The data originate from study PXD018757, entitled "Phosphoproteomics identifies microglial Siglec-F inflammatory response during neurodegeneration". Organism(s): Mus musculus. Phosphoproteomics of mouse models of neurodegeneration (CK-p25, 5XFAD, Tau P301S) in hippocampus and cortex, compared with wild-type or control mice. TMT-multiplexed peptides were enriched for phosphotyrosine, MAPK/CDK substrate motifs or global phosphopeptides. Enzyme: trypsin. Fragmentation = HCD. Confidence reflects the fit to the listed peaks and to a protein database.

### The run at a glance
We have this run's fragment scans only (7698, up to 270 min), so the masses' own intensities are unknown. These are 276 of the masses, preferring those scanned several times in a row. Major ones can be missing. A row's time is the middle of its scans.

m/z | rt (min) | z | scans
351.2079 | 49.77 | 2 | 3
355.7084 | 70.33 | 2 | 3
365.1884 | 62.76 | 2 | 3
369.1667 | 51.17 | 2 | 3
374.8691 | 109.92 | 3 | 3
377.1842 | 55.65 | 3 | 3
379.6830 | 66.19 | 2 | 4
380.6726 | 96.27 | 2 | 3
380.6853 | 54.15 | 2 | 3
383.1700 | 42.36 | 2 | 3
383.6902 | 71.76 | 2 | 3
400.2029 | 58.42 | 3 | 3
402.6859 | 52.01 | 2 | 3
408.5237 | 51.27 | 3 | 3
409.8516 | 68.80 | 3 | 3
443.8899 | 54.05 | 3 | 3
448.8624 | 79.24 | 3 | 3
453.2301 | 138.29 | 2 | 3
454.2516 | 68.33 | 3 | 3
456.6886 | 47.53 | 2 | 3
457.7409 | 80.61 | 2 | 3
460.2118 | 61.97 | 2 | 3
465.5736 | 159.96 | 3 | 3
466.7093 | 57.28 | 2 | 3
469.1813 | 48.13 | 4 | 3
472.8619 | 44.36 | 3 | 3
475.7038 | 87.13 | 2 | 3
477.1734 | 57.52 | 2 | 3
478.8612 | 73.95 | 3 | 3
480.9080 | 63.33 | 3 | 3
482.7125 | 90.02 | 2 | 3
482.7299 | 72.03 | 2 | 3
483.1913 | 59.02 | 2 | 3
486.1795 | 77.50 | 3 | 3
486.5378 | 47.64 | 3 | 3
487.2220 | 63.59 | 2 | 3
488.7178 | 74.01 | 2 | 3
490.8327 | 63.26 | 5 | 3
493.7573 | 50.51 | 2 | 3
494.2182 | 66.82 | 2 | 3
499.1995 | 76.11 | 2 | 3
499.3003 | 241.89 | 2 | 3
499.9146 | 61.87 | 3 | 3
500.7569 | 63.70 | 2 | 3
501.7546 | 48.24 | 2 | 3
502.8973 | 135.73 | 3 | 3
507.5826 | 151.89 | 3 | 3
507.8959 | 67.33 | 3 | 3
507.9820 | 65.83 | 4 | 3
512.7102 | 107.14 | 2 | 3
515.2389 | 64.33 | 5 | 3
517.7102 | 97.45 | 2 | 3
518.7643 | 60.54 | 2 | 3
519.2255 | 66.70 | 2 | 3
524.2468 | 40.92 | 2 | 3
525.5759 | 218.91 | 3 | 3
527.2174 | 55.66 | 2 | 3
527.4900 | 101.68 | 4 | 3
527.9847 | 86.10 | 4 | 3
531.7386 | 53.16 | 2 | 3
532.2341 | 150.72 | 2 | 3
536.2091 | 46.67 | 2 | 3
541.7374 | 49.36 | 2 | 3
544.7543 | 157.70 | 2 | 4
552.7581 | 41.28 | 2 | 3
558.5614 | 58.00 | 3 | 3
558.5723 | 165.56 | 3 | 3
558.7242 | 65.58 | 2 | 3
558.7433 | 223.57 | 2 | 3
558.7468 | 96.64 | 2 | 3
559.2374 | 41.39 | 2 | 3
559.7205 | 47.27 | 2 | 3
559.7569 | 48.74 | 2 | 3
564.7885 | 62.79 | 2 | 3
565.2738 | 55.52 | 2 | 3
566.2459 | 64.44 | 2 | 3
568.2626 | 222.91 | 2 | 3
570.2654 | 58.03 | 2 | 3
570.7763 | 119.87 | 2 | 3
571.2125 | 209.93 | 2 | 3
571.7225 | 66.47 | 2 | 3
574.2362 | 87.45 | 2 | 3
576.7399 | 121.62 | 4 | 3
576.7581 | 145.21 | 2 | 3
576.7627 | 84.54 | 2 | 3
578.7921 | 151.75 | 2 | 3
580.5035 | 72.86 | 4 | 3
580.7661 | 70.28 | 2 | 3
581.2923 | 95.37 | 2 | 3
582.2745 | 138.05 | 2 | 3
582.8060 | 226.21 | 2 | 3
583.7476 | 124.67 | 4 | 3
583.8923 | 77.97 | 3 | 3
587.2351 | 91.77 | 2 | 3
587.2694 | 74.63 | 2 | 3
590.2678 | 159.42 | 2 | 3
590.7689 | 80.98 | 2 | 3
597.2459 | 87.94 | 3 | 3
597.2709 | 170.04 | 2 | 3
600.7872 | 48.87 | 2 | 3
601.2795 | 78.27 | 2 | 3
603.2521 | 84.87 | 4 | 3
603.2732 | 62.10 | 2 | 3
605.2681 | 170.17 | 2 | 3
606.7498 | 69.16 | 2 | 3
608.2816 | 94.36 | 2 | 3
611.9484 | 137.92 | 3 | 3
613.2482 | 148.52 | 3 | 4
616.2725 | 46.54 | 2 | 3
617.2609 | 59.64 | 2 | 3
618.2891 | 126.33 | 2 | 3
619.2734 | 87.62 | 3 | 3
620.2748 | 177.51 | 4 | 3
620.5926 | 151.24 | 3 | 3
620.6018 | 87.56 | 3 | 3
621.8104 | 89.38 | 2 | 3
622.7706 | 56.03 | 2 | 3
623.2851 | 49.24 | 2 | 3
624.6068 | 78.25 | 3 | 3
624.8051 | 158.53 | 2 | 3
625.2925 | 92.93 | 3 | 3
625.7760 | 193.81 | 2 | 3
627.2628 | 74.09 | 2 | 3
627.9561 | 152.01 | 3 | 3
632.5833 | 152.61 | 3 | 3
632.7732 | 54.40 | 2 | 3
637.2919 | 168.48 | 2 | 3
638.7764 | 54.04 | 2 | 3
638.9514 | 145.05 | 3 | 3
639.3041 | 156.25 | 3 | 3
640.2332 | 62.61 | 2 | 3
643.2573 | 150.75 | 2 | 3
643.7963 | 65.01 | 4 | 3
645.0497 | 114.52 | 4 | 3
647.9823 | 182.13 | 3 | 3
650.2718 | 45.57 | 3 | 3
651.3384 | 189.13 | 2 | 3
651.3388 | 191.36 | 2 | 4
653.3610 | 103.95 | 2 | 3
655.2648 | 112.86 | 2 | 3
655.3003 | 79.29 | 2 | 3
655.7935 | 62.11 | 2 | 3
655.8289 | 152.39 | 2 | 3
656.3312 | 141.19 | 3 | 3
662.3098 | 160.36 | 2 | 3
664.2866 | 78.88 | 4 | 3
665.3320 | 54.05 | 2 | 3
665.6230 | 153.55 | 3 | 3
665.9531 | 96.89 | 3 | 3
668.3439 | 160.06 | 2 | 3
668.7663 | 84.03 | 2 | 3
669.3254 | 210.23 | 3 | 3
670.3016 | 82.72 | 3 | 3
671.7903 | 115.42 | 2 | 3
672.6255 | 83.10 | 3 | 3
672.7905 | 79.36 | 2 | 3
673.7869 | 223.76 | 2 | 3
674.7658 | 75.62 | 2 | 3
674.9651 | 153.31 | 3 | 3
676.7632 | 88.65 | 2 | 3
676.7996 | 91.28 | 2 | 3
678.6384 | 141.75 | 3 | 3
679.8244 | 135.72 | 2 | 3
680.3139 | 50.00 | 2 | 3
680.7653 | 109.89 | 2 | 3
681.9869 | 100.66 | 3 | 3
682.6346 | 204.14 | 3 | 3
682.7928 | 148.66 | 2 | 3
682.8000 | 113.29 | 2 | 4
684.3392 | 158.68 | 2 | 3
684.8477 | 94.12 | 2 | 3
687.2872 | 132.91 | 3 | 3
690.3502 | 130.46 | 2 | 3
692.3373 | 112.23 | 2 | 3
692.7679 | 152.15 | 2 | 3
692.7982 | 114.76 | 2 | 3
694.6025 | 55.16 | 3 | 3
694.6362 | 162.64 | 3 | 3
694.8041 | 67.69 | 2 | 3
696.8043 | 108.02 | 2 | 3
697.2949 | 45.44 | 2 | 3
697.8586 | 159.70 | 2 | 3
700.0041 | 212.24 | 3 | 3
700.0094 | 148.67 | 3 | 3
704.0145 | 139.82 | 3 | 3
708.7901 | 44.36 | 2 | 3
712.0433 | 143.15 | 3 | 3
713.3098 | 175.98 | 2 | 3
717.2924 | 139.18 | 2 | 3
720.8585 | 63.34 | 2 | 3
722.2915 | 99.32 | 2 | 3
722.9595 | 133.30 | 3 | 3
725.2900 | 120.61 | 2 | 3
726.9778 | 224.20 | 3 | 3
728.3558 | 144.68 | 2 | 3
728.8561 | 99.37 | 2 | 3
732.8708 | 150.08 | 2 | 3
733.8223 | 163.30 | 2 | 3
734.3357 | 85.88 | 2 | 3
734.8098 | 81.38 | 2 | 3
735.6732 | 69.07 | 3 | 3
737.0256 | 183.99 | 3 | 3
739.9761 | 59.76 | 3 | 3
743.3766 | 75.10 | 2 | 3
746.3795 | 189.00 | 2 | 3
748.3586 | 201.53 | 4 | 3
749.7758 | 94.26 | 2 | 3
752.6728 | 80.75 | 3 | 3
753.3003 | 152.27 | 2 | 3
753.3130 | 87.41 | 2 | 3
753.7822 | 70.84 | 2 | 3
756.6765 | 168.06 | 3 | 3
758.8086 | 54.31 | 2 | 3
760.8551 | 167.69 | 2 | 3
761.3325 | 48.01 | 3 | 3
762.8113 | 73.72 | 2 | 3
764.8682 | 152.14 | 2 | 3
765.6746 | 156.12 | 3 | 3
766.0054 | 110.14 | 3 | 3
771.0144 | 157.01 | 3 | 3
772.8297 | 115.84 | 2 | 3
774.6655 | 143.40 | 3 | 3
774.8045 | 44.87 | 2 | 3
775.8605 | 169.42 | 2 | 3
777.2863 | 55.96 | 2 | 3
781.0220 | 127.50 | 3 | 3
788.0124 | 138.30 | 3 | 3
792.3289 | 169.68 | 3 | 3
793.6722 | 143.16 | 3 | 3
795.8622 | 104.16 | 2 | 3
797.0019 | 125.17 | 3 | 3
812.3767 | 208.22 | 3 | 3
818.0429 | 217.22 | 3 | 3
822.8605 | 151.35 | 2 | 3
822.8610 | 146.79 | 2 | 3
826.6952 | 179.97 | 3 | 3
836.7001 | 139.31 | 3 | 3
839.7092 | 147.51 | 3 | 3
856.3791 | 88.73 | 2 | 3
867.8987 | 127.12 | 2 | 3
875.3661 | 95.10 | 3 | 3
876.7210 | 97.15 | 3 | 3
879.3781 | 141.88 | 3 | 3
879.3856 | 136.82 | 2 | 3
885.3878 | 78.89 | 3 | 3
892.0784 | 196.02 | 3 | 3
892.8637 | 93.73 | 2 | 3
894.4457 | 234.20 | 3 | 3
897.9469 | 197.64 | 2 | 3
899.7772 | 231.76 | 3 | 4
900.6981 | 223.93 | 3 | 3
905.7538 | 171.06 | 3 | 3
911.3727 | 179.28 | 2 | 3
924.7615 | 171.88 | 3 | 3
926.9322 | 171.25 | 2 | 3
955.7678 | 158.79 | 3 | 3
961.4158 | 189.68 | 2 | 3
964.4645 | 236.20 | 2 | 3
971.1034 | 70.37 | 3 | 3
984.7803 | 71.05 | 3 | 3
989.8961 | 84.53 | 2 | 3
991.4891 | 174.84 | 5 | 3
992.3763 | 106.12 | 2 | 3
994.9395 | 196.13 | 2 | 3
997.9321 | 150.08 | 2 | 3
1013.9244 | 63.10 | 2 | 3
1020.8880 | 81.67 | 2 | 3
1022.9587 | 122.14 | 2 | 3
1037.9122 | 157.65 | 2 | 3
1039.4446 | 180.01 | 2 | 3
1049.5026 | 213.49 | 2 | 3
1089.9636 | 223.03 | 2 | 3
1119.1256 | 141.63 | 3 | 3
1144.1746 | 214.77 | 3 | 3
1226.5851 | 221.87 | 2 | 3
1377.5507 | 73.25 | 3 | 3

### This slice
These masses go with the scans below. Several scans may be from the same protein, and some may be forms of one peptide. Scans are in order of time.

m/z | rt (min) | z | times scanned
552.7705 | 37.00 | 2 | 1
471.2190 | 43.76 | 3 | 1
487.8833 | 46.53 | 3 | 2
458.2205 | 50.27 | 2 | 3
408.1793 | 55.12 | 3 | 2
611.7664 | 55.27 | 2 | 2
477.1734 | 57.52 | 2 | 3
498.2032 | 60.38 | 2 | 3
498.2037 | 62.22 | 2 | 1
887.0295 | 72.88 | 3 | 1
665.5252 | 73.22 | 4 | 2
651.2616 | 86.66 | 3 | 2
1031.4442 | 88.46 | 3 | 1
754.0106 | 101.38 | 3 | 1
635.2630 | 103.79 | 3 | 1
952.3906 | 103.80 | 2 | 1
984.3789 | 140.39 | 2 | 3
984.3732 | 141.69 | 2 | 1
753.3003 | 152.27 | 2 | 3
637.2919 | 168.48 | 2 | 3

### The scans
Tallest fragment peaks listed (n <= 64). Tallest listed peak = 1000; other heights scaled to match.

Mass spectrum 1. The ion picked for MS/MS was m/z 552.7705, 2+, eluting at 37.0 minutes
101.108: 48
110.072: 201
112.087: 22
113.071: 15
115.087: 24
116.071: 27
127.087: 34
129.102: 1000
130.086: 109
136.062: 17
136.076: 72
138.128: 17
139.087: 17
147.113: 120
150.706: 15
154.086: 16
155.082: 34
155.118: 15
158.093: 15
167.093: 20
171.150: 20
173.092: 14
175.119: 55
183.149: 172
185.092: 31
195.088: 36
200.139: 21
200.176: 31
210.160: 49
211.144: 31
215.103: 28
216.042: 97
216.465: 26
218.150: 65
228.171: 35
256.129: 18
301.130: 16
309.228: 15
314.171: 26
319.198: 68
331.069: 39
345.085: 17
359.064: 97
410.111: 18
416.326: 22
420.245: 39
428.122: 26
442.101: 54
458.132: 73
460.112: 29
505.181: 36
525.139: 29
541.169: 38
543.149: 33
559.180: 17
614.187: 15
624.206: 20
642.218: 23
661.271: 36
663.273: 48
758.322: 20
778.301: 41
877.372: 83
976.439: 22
Candidates, best first:
1) KVVDY[+79.9663]TTAK 0.99
Fragment assignments: a1 101.108, y1-H2O 129.102, y1-NH3 130.086, Y immonium 136.076, y1 147.113, y2-H2O 200.139, a2 200.176, b2-H2O 210.160, b2-NH3 211.144, Y(ph) immonium 216.042, y2 218.150, b2 228.171, b3-H2O 309.228, int(VVD) 314.171, y3 319.198, y4 420.245, int(DY[+79.9663]T-H2O) 442.101, int(VDY[+79.9663]) 458.132, int(DY[+79.9663]T) 460.112, int(VDY[+79.9663]T) 559.180, y5 663.273, y6 778.301, y7 877.372, y8 976.439

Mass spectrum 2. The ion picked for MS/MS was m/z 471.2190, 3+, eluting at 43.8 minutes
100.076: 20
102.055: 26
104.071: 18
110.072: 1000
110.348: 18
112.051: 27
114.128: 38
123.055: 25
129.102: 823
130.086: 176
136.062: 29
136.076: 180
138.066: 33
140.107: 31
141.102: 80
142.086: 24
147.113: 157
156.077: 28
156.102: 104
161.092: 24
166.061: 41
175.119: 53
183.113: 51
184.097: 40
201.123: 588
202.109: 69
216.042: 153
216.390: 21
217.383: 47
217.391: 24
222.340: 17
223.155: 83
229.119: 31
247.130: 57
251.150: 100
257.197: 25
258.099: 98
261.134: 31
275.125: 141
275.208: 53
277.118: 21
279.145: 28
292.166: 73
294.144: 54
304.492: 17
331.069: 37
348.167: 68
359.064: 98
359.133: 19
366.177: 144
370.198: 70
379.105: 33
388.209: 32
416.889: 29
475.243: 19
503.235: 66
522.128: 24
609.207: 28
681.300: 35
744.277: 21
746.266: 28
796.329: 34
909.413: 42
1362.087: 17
Candidates, best first:
1) DIHHIDY[+79.9663]YKK 0.75
2) DIHHIDYY[+79.9663]KK 0.20
Fragment assignments (first sequence): H immonium 110.072, y1-H2O 129.102, y1-NH3 130.086, Y immonium 136.076, y1 147.113, a2 201.123, Y(ph) immonium 216.042, int(IH-CO) 223.155, b2 229.119, int(HH-CO) 247.130, int(IH) 251.150, y2-H2O 257.197, int(HH) 275.125, y2 275.208, int(YK) 292.166, int(DY[+79.9663]-CO) 331.069, b3-H2O 348.167, int(DY[+79.9663]) 359.064, b3 366.177, int(IHH) 388.209, a4 475.243, b4 503.235, int(DY[+79.9663]Y) 522.128, int(HIDY[+79.9663]) 609.207, y4 681.300, y5 796.329, y6 909.413

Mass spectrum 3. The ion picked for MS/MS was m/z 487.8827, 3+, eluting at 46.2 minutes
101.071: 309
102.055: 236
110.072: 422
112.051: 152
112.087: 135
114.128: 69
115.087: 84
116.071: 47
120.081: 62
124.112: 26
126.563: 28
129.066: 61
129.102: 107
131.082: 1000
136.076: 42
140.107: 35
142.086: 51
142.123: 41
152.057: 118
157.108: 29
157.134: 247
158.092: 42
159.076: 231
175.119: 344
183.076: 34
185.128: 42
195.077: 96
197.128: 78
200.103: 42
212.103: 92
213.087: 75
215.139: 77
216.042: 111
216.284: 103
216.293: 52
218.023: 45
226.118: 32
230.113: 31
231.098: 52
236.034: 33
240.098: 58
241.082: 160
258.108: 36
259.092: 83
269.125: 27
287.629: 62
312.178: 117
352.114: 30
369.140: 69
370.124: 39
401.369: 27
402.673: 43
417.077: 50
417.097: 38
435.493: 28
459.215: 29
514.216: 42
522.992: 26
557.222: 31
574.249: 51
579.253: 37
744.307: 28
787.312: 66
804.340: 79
Candidates, best first:
1) SAQEEITEY[+79.9663]RR 0.95
Fragment assignments: Q immonium 101.071, E immonium 102.055, R-NH3 immonium 112.087, a2 131.082, Y immonium 136.076, y1-H2O 157.108, y1-NH3 158.092, b2 159.076, y1 175.119, Y(ph) immonium 216.042, b3-H2O 269.125, y3 2+ 287.629, y5 2+ 402.673, y6 2+ 459.215, y3-NH3 557.222, y3 574.249, y8-H2O 2+ 579.253, y5-NH3 787.312, y5 804.340

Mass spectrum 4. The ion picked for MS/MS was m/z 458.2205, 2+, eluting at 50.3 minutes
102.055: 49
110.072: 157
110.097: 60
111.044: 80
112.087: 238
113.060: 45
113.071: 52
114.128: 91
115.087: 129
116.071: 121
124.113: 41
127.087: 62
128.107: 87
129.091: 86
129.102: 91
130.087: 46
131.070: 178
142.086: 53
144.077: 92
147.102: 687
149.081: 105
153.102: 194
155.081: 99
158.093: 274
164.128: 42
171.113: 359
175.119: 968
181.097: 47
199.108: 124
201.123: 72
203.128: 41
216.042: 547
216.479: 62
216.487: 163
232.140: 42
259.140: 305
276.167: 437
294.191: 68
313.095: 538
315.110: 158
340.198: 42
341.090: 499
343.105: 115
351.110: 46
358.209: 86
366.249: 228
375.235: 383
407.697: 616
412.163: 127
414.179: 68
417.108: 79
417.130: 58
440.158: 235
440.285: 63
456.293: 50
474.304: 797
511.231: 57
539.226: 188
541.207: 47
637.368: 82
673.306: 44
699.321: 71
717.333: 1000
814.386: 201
Candidates, best first:
1) TPY[+79.9663]VVTR 0.99
Fragment assignments: R-NH3 immonium 112.087, y1-NH3 158.093, a2 171.113, y1 175.119, b2-H2O 181.097, b2 199.108, int(VT) 201.123, Y(ph) immonium 216.042, y2-NH3 259.140, y2 276.167, int(PY[+79.9663]-CO) 313.095, int(Y[+79.9663]V-CO) 315.110, int(PY[+79.9663]) 341.090, int(Y[+79.9663]V) 343.105, y3-NH3 358.209, y3 375.235, y6 2+ 407.697, int(PY[+79.9663]V) 440.158, y4-H2O 456.293, y4 474.304, int(PY[+79.9663]VV) 539.226, b4 541.207, y5-H2O 699.321, y5 717.333, y6 814.386

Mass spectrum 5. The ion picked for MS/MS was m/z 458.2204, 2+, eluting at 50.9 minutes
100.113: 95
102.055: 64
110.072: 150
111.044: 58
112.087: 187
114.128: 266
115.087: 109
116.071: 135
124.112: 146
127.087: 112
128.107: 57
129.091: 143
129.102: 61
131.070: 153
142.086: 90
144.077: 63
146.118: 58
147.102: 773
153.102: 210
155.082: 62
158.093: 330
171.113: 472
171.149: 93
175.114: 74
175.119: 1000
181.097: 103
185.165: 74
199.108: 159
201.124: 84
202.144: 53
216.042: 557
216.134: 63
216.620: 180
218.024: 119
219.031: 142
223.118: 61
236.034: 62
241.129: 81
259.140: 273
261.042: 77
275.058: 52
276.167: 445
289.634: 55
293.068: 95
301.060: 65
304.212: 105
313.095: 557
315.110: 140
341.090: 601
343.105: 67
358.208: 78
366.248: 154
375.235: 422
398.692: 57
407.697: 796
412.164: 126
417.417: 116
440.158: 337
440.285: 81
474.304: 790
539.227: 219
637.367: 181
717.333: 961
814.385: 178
Same precursor as scan 4. Recurring here: scan 4's b2, y1, y2, y3, y4, y5, y6 and y6 2+.
Candidates, best first:
1) TPY[+79.9663]VVTR 0.99
Fragment assignments: R-NH3 immonium 112.087, y1-NH3 158.093, a2 171.113, y1 175.119, b2-H2O 181.097, b2 199.108, int(VT) 201.124, Y(ph) immonium 216.042, y2-NH3 259.140, y2 276.167, int(PY[+79.9663]-CO) 313.095, int(Y[+79.9663]V-CO) 315.110, int(PY[+79.9663]) 341.090, int(Y[+79.9663]V) 343.105, y3-NH3 358.208, y3 375.235, y6-H2O 2+ 398.692, y6 2+ 407.697, int(PY[+79.9663]V) 440.158, y4 474.304, int(PY[+79.9663]VV) 539.227, y5 717.333, y6 814.385

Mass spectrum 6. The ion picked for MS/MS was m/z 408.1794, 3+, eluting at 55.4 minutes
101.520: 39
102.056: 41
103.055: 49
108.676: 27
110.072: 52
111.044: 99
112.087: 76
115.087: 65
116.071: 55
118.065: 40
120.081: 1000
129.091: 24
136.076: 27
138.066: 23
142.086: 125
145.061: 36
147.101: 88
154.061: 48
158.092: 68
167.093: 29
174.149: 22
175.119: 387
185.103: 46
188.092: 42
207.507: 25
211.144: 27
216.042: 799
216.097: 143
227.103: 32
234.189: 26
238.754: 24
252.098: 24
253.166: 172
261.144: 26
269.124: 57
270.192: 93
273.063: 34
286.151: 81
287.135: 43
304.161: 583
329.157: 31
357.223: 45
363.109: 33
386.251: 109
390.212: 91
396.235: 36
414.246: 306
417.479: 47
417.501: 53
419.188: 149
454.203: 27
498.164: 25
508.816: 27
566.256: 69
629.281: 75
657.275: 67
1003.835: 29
Candidates, best first:
1) IRSGY[+79.9663]FDER 0.99
Fragment assignments: E immonium 102.056, R-NH3 immonium 112.087, F immonium 120.081, Y immonium 136.076, int(SG) 145.061, y1-NH3 158.092, y1 175.119, Y(ph) immonium 216.042, b2-NH3 253.166, b2 270.192, y2-H2O 286.151, y2-NH3 287.135, y2 304.161, b3 357.223, a4 386.251, b4-H2O 396.235, b4 414.246, y3 419.188, y4 566.256, a5 629.281, b5 657.275

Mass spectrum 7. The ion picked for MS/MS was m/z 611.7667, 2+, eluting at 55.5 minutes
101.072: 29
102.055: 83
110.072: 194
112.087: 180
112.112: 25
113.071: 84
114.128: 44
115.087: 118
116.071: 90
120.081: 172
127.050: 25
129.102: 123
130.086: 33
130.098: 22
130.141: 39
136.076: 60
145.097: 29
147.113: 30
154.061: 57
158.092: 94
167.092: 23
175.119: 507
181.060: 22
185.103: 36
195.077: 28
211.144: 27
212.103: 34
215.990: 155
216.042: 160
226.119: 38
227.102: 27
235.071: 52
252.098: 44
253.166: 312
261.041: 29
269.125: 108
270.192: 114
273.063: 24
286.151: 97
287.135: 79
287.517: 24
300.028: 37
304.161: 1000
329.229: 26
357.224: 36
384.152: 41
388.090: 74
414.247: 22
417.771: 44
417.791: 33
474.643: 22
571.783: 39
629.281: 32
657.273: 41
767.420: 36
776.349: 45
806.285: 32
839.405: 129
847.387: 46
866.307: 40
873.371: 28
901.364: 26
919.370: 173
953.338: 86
Same neutral mass as scan 6, at another charge and at about the same time. Recurring here: scan 6's b2, b3, b4, b5, y1 and y2.
Candidates, best first:
1) IRSGY[+79.9663]FDER 0.99
Fragment assignments: E immonium 102.055, R-NH3 immonium 112.087, F immonium 120.081, Y immonium 136.076, y1-NH3 158.092, y1 175.119, Y(ph) immonium 216.042, b2-NH3 253.166, b2 270.192, y2-H2O 286.151, y2-NH3 287.135, y2 304.161, a3 329.229, b3 357.224, int(SGY[+79.9663]) 388.090, b4 414.247, a5 629.281, b5 657.273, y6 866.307, b7-H2O 901.364, b7 919.370, y7 953.338

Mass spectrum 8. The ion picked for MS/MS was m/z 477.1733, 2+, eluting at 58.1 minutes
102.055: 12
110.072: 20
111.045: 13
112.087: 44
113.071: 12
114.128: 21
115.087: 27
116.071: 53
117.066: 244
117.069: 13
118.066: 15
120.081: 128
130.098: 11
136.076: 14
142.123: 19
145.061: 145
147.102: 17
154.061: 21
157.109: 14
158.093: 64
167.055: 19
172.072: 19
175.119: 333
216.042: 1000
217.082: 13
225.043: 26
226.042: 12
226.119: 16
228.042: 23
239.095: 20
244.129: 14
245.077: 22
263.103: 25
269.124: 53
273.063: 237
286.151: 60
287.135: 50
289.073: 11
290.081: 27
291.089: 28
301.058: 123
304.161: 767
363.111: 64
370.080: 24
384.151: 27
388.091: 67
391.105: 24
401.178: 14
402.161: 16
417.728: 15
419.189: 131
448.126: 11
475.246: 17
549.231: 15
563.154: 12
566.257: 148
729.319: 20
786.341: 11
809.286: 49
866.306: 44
Relative to scan 6, this peptide measures about 269.18 Da lighter. Recurring here: that scan's y1, y2, y3 and y4. Moved by the same mass: that scan's b4 to 145.061 (b2 here), b5 to 388.091 (b3 here).
Candidates, best first:
1) SGY[+79.9663]FDER 0.99
Fragment assignments: E immonium 102.055, R-NH3 immonium 112.087, a2 117.066, F immonium 120.081, Y immonium 136.076, b2 145.061, y1-H2O 157.109, y1-NH3 158.093, y1 175.119, Y(ph) immonium 216.042, int(DE-CO) 217.082, int(DE) 245.077, int(FD) 263.103, int(GY[+79.9663]-CO) 273.063, y2-H2O 286.151, y2-NH3 287.135, int(GY[+79.9663]) 301.058, y2 304.161, int(Y[+79.9663]F-CO) 363.111, b3-H2O 370.080, b3 388.091, int(Y[+79.9663]F) 391.105, y3-H2O 401.178, y3-NH3 402.161, y3 419.189, int(GY[+79.9663]F) 448.126, y4-NH3 549.231, int(GY[+79.9663]FD) 563.154, y4 566.257, y5 809.286, y6 866.306

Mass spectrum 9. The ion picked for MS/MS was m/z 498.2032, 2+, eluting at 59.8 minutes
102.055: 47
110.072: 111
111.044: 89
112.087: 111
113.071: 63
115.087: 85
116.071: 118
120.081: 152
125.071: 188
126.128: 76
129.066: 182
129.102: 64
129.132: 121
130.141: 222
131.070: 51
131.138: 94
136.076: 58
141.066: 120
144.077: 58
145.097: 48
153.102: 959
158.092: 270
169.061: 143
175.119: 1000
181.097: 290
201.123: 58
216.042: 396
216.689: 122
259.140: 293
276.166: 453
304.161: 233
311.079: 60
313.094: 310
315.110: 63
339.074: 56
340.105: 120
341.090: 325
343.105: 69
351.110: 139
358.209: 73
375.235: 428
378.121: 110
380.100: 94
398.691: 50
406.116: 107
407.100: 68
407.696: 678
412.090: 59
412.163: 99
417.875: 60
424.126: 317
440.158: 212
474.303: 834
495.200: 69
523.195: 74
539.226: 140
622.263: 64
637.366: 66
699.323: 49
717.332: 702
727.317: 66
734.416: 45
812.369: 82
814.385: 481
Compared with scan 4, the neutral mass is about 79.97 Da heavier. The peaks in common include that scan's y1, y2, y3, y4, y5, y6 and y6 2+.
Candidates, best first:
1) T[+79.9663]PY[+79.9663]VVTR 0.99
Fragment assignments: R-NH3 immonium 112.087, Y immonium 136.076, y1-NH3 158.092, y1 175.119, b2-H3PO4 181.097, int(VT) 201.123, Y(ph) immonium 216.042, y2-NH3 259.140, y2 276.166, int(PY[+79.9663]-CO) 313.094, int(Y[+79.9663]V-CO) 315.110, int(PY[+79.9663]) 341.090, int(Y[+79.9663]V) 343.105, y3-NH3 358.209, y3 375.235, y6-H2O 2+ 398.691, y6 2+ 407.696, b3-H3PO4 424.126, int(PY[+79.9663]V) 440.158, y4 474.303, b4-H3PO4 523.195, int(PY[+79.9663]VV) 539.226, b5-H3PO4 622.263, y5-H2O 699.323, y5 717.332, y6 814.385

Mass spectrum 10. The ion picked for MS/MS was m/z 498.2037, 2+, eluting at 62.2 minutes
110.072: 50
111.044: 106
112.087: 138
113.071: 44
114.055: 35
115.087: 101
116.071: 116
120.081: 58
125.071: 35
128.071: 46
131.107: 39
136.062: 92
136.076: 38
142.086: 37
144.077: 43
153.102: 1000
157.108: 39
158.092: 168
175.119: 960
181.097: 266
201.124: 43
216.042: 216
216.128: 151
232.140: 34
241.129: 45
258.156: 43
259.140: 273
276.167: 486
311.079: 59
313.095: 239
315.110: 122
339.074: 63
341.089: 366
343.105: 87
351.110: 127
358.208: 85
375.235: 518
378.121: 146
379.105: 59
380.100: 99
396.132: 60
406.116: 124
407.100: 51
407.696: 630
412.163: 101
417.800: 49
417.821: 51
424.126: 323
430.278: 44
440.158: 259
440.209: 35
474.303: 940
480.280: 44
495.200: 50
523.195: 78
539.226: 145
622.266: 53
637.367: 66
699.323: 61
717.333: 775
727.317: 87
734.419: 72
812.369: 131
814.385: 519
The same precursor as scan 9, but 2 min later. The peaks in common include that scan's y1, y2, y3, y4, y5, y6 and y6 2+.
Candidates, best first:
1) T[+79.9663]PY[+79.9663]VVTR 0.99
Fragment assignments: R-NH3 immonium 112.087, Y immonium 136.076, y1-H2O 157.108, y1-NH3 158.092, y1 175.119, b2-H3PO4 181.097, int(VT) 201.124, Y(ph) immonium 216.042, y2-H2O 258.156, y2-NH3 259.140, y2 276.167, int(PY[+79.9663]-CO) 313.095, int(Y[+79.9663]V-CO) 315.110, int(PY[+79.9663]) 341.089, int(Y[+79.9663]V) 343.105, y3-NH3 358.208, y3 375.235, y6 2+ 407.696, b3-H3PO4 424.126, int(PY[+79.9663]V) 440.158, y4 474.303, b4-H3PO4 523.195, int(PY[+79.9663]VV) 539.226, b5-H3PO4 622.266, y5-H2O 699.323, y5 717.333, y6 814.385

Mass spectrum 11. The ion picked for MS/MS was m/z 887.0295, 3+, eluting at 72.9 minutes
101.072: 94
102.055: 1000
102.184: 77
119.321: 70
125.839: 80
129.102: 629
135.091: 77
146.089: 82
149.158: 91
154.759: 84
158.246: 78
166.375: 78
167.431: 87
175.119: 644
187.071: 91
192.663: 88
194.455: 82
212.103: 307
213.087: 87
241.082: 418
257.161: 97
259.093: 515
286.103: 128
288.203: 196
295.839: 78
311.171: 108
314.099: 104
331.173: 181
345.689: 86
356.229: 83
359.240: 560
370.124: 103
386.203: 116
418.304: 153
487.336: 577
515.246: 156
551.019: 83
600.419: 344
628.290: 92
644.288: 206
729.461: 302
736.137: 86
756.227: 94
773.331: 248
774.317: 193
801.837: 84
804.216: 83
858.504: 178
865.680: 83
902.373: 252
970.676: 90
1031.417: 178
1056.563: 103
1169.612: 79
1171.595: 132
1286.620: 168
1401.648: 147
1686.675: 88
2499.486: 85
Candidates, best first:
1) KGAEEEEEEEDDDS[+79.9663]EEEIKAIR 0.99
Fragment assignments: E immonium 102.055, y1 175.119, int(EE-H2O) 241.082, b3 257.161, int(EE) 259.093, y2 288.203, y6-H2O 2+ 356.229, y3 359.240, b4 386.203, y4 487.336, b5 515.246, y5 600.419, b6 644.288, y6 729.461, b7 773.331, y7 858.504, b8 902.373, b9 1031.417, y9-H3PO4 1056.563, y10-H3PO4 1171.595, y11-H3PO4 1286.620, y12-H3PO4 1401.648

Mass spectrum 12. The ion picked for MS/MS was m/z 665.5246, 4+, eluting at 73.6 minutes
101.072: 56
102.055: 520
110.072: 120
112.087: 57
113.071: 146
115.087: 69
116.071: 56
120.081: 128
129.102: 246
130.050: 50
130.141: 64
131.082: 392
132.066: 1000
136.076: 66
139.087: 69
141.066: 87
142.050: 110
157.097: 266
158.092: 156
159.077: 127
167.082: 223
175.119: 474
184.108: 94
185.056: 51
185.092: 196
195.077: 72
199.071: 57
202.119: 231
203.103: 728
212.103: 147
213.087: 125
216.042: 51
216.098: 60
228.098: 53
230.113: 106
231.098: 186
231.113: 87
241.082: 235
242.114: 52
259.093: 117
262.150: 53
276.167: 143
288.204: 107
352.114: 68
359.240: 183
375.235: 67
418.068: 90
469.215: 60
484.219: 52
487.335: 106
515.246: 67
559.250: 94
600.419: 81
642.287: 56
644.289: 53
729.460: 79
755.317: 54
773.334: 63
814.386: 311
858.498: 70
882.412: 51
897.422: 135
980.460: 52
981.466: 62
The same neutral mass as scan 11, in a different charge state. The peaks in common include scan 11's b7, y1, y2, y3, y4, y5, y6 and y7.
Candidates, best first:
1) KGAEEEEEEEDDDS[+79.9663]EEEIKAIR 0.90
Fragment assignments: E immonium 102.055, R-NH3 immonium 112.087, b3-H2O 2+ 120.081, y1-NH3 158.092, y1 175.119, b4-NH3 2+ 185.092, y2 288.204, y3 359.240, y4 487.335, b5 515.246, y5 600.419, b6 644.289, y6 729.460, b7-H2O 755.317, b7 773.334, y7 858.498

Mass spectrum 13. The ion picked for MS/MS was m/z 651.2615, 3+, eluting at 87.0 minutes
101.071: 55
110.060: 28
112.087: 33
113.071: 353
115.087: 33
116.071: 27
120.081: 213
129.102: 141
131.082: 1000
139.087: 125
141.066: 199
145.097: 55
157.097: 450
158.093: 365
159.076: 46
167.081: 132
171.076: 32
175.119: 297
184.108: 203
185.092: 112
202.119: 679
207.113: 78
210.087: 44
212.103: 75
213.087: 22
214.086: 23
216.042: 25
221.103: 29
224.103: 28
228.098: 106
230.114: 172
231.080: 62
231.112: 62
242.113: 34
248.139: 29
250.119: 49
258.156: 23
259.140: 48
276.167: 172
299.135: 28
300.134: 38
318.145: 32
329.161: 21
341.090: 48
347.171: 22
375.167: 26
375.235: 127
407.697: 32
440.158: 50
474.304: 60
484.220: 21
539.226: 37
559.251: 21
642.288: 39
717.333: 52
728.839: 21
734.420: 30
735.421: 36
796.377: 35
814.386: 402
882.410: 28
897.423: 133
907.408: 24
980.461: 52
Relative to scan 10, this peptide measures about 956.37 Da heavier. Shared peaks include that scan's y1, y2, y3, y4, y5, y6 and y6 2+.
Candidates, best first:
1) TAC[+57.0215]TNFMMT[+79.9663]PY[+79.9663]VVTR 0.90
Fragment assignments: R-NH3 immonium 112.087, F immonium 120.081, a2 145.097, y1-NH3 158.093, y1 175.119, Y(ph) immonium 216.042, y2-H2O 258.156, y2-NH3 259.140, y2 276.167, y3 375.235, y6 2+ 407.697, int(PY[+79.9663]V) 440.158, y4 474.304, int(PY[+79.9663]VV) 539.226, y5 717.333, y6-H2O 796.377, y6 814.386, y7-H3PO4 897.423

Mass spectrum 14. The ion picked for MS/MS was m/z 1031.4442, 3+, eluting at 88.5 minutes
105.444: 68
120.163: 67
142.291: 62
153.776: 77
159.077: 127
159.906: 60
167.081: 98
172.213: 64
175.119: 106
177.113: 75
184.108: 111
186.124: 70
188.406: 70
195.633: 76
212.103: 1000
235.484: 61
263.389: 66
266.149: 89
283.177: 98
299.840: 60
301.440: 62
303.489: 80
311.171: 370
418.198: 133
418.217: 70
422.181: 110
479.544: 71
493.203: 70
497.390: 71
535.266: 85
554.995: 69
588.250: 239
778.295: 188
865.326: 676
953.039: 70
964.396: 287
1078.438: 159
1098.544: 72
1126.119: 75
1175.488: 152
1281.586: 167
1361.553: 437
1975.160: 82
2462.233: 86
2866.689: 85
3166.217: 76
Candidates, best first: no reliable match

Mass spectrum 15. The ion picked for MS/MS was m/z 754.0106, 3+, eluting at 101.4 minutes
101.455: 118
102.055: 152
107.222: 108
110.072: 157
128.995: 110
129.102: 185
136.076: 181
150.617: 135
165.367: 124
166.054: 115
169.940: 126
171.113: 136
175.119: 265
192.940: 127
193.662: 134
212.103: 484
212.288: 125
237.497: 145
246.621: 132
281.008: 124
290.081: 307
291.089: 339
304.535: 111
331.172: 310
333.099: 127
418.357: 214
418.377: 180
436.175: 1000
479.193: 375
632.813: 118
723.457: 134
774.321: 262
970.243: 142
Candidates, best first: no peptide assigned

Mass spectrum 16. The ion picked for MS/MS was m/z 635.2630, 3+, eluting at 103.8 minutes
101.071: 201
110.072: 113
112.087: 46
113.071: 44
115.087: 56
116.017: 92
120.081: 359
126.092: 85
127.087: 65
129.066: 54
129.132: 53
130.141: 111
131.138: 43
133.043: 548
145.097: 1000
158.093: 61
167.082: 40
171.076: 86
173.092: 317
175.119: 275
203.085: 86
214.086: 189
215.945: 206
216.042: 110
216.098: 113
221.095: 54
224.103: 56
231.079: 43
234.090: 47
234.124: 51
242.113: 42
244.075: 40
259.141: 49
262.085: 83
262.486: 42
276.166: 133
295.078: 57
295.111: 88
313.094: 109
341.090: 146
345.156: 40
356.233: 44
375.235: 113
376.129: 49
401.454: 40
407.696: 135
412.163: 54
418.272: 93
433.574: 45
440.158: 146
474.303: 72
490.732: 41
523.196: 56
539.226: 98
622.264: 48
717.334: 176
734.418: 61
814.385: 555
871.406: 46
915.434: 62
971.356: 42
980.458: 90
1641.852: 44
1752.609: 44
Compared with scan 13, this peptide measures about 48.00 Da lighter. Recurring here: scan 13's y1, y2, y3, y4, y5, y6 and y6 2+.
Candidates, best first:
1) TAC[+57.0215]TNFM[+15.9949]M[+15.9949]TPY[+79.9663]VVTR 0.99
Fragment assignments: R-NH3 immonium 112.087, F immonium 120.081, C(cam) immonium 133.043, a2 145.097, y1-NH3 158.093, b2 173.092, y1 175.119, Y(ph) immonium 216.042, int(TN) 216.098, int(C[+57.0215]T-CO) 234.090, int(C[+57.0215]T-H2O) 244.075, y2-NH3 259.141, int(C[+57.0215]T) 262.085, y2 276.166, int(M[+15.9949]M[+15.9949]) 295.078, int(FM[+15.9949]) 295.111, int(PY[+79.9663]-CO) 313.094, int(PY[+79.9663]) 341.090, y3 375.235, int(C[+57.0215]TN) 376.129, y6 2+ 407.696, int(PY[+79.9663]V) 440.158, y4 474.303, int(C[+57.0215]TNF) 523.196, int(PY[+79.9663]VV) 539.226, y5 717.334, y6 814.385, y7 915.434

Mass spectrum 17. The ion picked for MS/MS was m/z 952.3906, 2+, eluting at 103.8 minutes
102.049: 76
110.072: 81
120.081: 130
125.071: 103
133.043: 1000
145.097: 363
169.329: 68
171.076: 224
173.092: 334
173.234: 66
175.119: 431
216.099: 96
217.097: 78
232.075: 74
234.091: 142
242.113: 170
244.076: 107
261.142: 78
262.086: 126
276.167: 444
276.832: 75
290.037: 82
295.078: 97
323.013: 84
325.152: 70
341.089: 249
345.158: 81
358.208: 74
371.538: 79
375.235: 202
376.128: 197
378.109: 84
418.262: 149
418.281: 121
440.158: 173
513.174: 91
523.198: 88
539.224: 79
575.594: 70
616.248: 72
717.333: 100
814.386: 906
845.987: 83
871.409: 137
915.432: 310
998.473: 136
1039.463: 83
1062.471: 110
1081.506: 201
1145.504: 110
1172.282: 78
The same neutral mass as scan 16, at another charge and at about the same time. The peaks in common include that scan's b2, y1, y2, y3, y5, y6 and y7.
Candidates, best first:
1) TAC[+57.0215]TNFM[+15.9949]M[+15.9949]TPY[+79.9663]VVTR 0.99
Fragment assignments: F immonium 120.081, C(cam) immonium 133.043, a2 145.097, b2 173.092, y1 175.119, y2 276.167, y3-NH3 358.208, y3 375.235, int(C[+57.0215]TN) 376.128, int(PY[+79.9663]V) 440.158, int(C[+57.0215]TNF) 523.198, int(PY[+79.9663]VV) 539.224, y5 717.333, y6 814.386, y7 915.432, y8-CH4SO 998.473, y8 1062.471, y9-CH4SO 1145.504

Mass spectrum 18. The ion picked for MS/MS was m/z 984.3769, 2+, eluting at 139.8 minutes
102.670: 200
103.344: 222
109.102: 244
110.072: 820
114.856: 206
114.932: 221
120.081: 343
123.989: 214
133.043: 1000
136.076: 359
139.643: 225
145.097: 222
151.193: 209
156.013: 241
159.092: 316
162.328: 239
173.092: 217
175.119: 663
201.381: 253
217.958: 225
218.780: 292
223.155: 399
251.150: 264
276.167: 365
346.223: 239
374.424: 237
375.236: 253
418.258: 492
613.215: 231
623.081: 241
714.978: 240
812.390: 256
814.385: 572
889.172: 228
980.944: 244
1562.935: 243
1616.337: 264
Compared with scan 16, the neutral mass is about 63.97 Da heavier. Recurring here: scan 16's b2, y1, y2, y3 and y6.
Candidates, best first:
1) TAC[+57.0215]TNFM[+15.9949]MT[+79.9663]PY[+79.9663]VVTR 0.85
Fragment assignments: F immonium 120.081, C(cam) immonium 133.043, Y immonium 136.076, a2 145.097, b2 173.092, y1 175.119, y2 276.167, y3 375.236, y6 814.385

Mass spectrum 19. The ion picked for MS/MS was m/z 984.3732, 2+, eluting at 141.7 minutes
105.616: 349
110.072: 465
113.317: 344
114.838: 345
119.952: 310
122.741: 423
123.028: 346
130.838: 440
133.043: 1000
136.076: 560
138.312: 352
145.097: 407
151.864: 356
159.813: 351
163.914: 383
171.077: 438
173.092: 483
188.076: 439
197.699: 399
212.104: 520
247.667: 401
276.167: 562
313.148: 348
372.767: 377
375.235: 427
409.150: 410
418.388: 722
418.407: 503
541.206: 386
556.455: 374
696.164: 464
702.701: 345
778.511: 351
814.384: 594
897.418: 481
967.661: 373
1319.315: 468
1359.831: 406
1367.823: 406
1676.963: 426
Same precursor as scan 18, but 2 min later. The peaks in common include that scan's b2, y2, y3 and y6.
Candidates, best first:
1) TAC[+57.0215]TNFM[+15.9949]MT[+79.9663]PY[+79.9663]VVTR 0.90
Fragment assignments: C(cam) immonium 133.043, Y immonium 136.076, a2 145.097, b2 173.092, y2 276.167, y3 375.235, y6 814.384, y7-H3PO4 897.418

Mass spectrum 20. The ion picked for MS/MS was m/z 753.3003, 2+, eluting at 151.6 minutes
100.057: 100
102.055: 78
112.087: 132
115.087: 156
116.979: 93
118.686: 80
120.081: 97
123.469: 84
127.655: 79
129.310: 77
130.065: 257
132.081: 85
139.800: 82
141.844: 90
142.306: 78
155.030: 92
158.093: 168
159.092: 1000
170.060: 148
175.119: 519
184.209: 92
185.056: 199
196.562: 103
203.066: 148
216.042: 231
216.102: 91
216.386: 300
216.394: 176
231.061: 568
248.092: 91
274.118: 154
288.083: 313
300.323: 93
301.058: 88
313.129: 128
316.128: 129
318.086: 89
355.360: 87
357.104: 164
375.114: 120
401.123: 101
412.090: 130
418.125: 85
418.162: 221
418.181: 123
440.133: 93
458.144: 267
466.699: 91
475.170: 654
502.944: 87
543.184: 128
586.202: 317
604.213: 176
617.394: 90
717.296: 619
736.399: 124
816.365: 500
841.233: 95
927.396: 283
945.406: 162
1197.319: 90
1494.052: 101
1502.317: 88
Candidates, best first:
1) DDGSWEVIEGY[+79.9663]R 0.99
Fragment assignments: E immonium 102.055, R-NH3 immonium 112.087, y1-NH3 158.093, W immonium 159.092, y1 175.119, a2 203.066, Y(ph) immonium 216.042, b2 231.061, int(SW) 274.118, b3 288.083, int(GY[+79.9663]) 301.058, int(WE) 316.128, b4-H2O 357.104, b4 375.114, y2-NH3 401.123, y3-NH3 458.144, y3 475.170, b5-H2O 543.184, y4-H2O 586.202, y4 604.213, y5 717.296, y6 816.365, y7-H2O 927.396, y7 945.406

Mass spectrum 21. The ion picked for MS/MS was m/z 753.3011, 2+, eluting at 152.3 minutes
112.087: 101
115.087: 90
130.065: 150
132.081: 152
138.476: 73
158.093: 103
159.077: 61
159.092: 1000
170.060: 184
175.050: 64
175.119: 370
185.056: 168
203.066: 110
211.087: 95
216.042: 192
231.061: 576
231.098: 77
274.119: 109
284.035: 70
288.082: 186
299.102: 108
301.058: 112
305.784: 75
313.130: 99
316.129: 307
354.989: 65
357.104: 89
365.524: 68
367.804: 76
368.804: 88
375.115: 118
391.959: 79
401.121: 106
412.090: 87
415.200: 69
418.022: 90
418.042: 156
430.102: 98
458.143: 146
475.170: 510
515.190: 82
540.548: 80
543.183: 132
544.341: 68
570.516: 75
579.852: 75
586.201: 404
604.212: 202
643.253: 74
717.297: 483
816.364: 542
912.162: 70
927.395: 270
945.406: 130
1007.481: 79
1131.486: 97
The same precursor as scan 20. Recurring here: that scan's b3, b4, y1, y3, y4, y5, y6 and y7.
Candidates, best first:
1) DDGSWEVIEGY[+79.9663]R 0.99
Fragment assignments: R-NH3 immonium 112.087, y1-NH3 158.093, W immonium 159.092, y1 175.119, a2 203.066, Y(ph) immonium 216.042, b2 231.061, int(SW) 274.119, b3 288.082, int(GY[+79.9663]) 301.058, int(WE) 316.129, b4-H2O 357.104, b4 375.115, y2-NH3 401.121, int(EGY[+79.9663]-H2O) 412.090, int(WEV) 415.200, int(EGY[+79.9663]) 430.102, y3-NH3 458.143, y3 475.170, b5-H2O 543.183, y4-H2O 586.201, y4 604.212, y5 717.297, y6 816.364, y7-H2O 927.395, y7 945.406, y8 1131.486

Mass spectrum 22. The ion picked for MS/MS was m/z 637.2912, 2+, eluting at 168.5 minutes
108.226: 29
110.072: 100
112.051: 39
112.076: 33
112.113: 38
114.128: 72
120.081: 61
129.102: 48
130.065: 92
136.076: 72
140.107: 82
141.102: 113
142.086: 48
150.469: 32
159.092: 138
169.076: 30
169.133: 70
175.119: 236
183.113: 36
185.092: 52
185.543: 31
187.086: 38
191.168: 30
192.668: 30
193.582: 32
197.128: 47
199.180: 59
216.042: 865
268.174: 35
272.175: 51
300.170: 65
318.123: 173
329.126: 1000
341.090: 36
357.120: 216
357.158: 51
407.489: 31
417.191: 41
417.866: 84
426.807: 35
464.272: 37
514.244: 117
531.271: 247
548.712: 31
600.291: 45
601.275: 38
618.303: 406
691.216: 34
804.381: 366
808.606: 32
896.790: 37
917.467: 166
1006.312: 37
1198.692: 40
Candidates, best first:
1) Y[+79.9663]IIWSPVC[+57.0215]R 0.95
Fragment assignments: Y immonium 136.076, W immonium 159.092, int(PV-CO) 169.133, y1 175.119, int(SP) 185.092, int(PV) 197.128, a1 216.042, int(IW-CO) 272.175, int(IW) 300.170, y2-NH3 318.123, a2 329.126, b2 357.120, int(PVC[+57.0215]) 357.158, y3-NH3 417.191, y4-NH3 514.244, y4 531.271, y5-H2O 600.291, y5-NH3 601.275, y5 618.303, y6 804.381, y7 917.467

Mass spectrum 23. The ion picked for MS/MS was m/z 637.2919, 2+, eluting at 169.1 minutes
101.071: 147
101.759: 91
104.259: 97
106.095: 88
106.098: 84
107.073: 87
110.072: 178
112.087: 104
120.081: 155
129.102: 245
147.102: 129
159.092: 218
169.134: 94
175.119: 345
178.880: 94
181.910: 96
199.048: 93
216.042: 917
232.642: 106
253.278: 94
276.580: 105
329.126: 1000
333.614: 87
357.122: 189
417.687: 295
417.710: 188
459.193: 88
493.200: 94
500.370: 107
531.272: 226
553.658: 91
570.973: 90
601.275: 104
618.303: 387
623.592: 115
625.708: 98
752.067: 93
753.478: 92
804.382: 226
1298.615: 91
Same precursor as scan 22. The peaks in common include scan 22's b2, y1, y4, y5 and y6.
Candidates, best first:
1) Y[+79.9663]IIWSPVC[+57.0215]R 0.98
Fragment assignments: R-NH3 immonium 112.087, W immonium 159.092, y1 175.119, a1 216.042, a2 329.126, b2 357.122, y4 531.272, y5-NH3 601.275, y5 618.303, y6 804.382

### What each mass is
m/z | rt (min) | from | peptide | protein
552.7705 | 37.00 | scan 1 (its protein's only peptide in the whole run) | KVVDY[+79.9663]TTAK | Rab1a (rests on one peptide)
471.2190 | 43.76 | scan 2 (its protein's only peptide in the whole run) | DIHHIDY[+79.9663]YKK (site uncertain) | Fgfr1 (rests on one peptide)
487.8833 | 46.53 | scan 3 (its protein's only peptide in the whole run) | SAQEEITEY[+79.9663]RR | Nefh (rests on one peptide)
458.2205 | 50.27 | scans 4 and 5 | TPY[+79.9663]VVTR | Mapk9 (or a close relative)
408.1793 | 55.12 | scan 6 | IRSGY[+79.9663]FDER | Ckmt1
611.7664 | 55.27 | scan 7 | IRSGY[+79.9663]FDER | Ckmt1
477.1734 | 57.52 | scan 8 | SGY[+79.9663]FDER | Ckmt1
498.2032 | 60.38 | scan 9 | T[+79.9663]PY[+79.9663]VVTR | Mapk9 (or a close relative)
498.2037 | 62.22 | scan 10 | T[+79.9663]PY[+79.9663]VVTR | Mapk9 (or a close relative)
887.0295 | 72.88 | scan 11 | KGAEEEEEEEDDDS[+79.9663]EEEIKAIR | Dmtn
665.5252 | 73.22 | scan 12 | KGAEEEEEEEDDDS[+79.9663]EEEIKAIR | Dmtn
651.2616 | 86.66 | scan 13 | TAC[+57.0215]TNFMMT[+79.9663]PY[+79.9663]VVTR | Mapk9
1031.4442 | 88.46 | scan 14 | unassigned | -
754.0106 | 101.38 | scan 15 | unassigned | -
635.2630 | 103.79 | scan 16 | TAC[+57.0215]TNFM[+15.9949]M[+15.9949]TPY[+79.9663]VVTR | Mapk9
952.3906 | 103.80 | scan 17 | TAC[+57.0215]TNFM[+15.9949]M[+15.9949]TPY[+79.9663]VVTR | Mapk9
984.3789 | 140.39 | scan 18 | TAC[+57.0215]TNFM[+15.9949]MT[+79.9663]PY[+79.9663]VVTR | Mapk9
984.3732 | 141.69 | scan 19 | TAC[+57.0215]TNFM[+15.9949]MT[+79.9663]PY[+79.9663]VVTR | Mapk9
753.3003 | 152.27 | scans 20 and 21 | DDGSWEVIEGY[+79.9663]R | Glud1
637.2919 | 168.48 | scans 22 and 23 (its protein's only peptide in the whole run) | Y[+79.9663]IIWSPVC[+57.0215]R | Gpx1 (rests on one peptide)

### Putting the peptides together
- Scans 4, 5, 9, 10, 13, 16, 17, 18 and 19: 2 peptides of Mitogen-activated protein kinase 9 (Mapk9, Q9WTU6). These scans cover residues 175-189 of its 423 residues. 1 of the peptides could also come from a close relative.
- Scans 6, 7 and 8: 2 peptides of Creatine kinase U-type, mitochondrial (Ckmt1, P30275). These scans cover residues 150-158 of its 418 residues.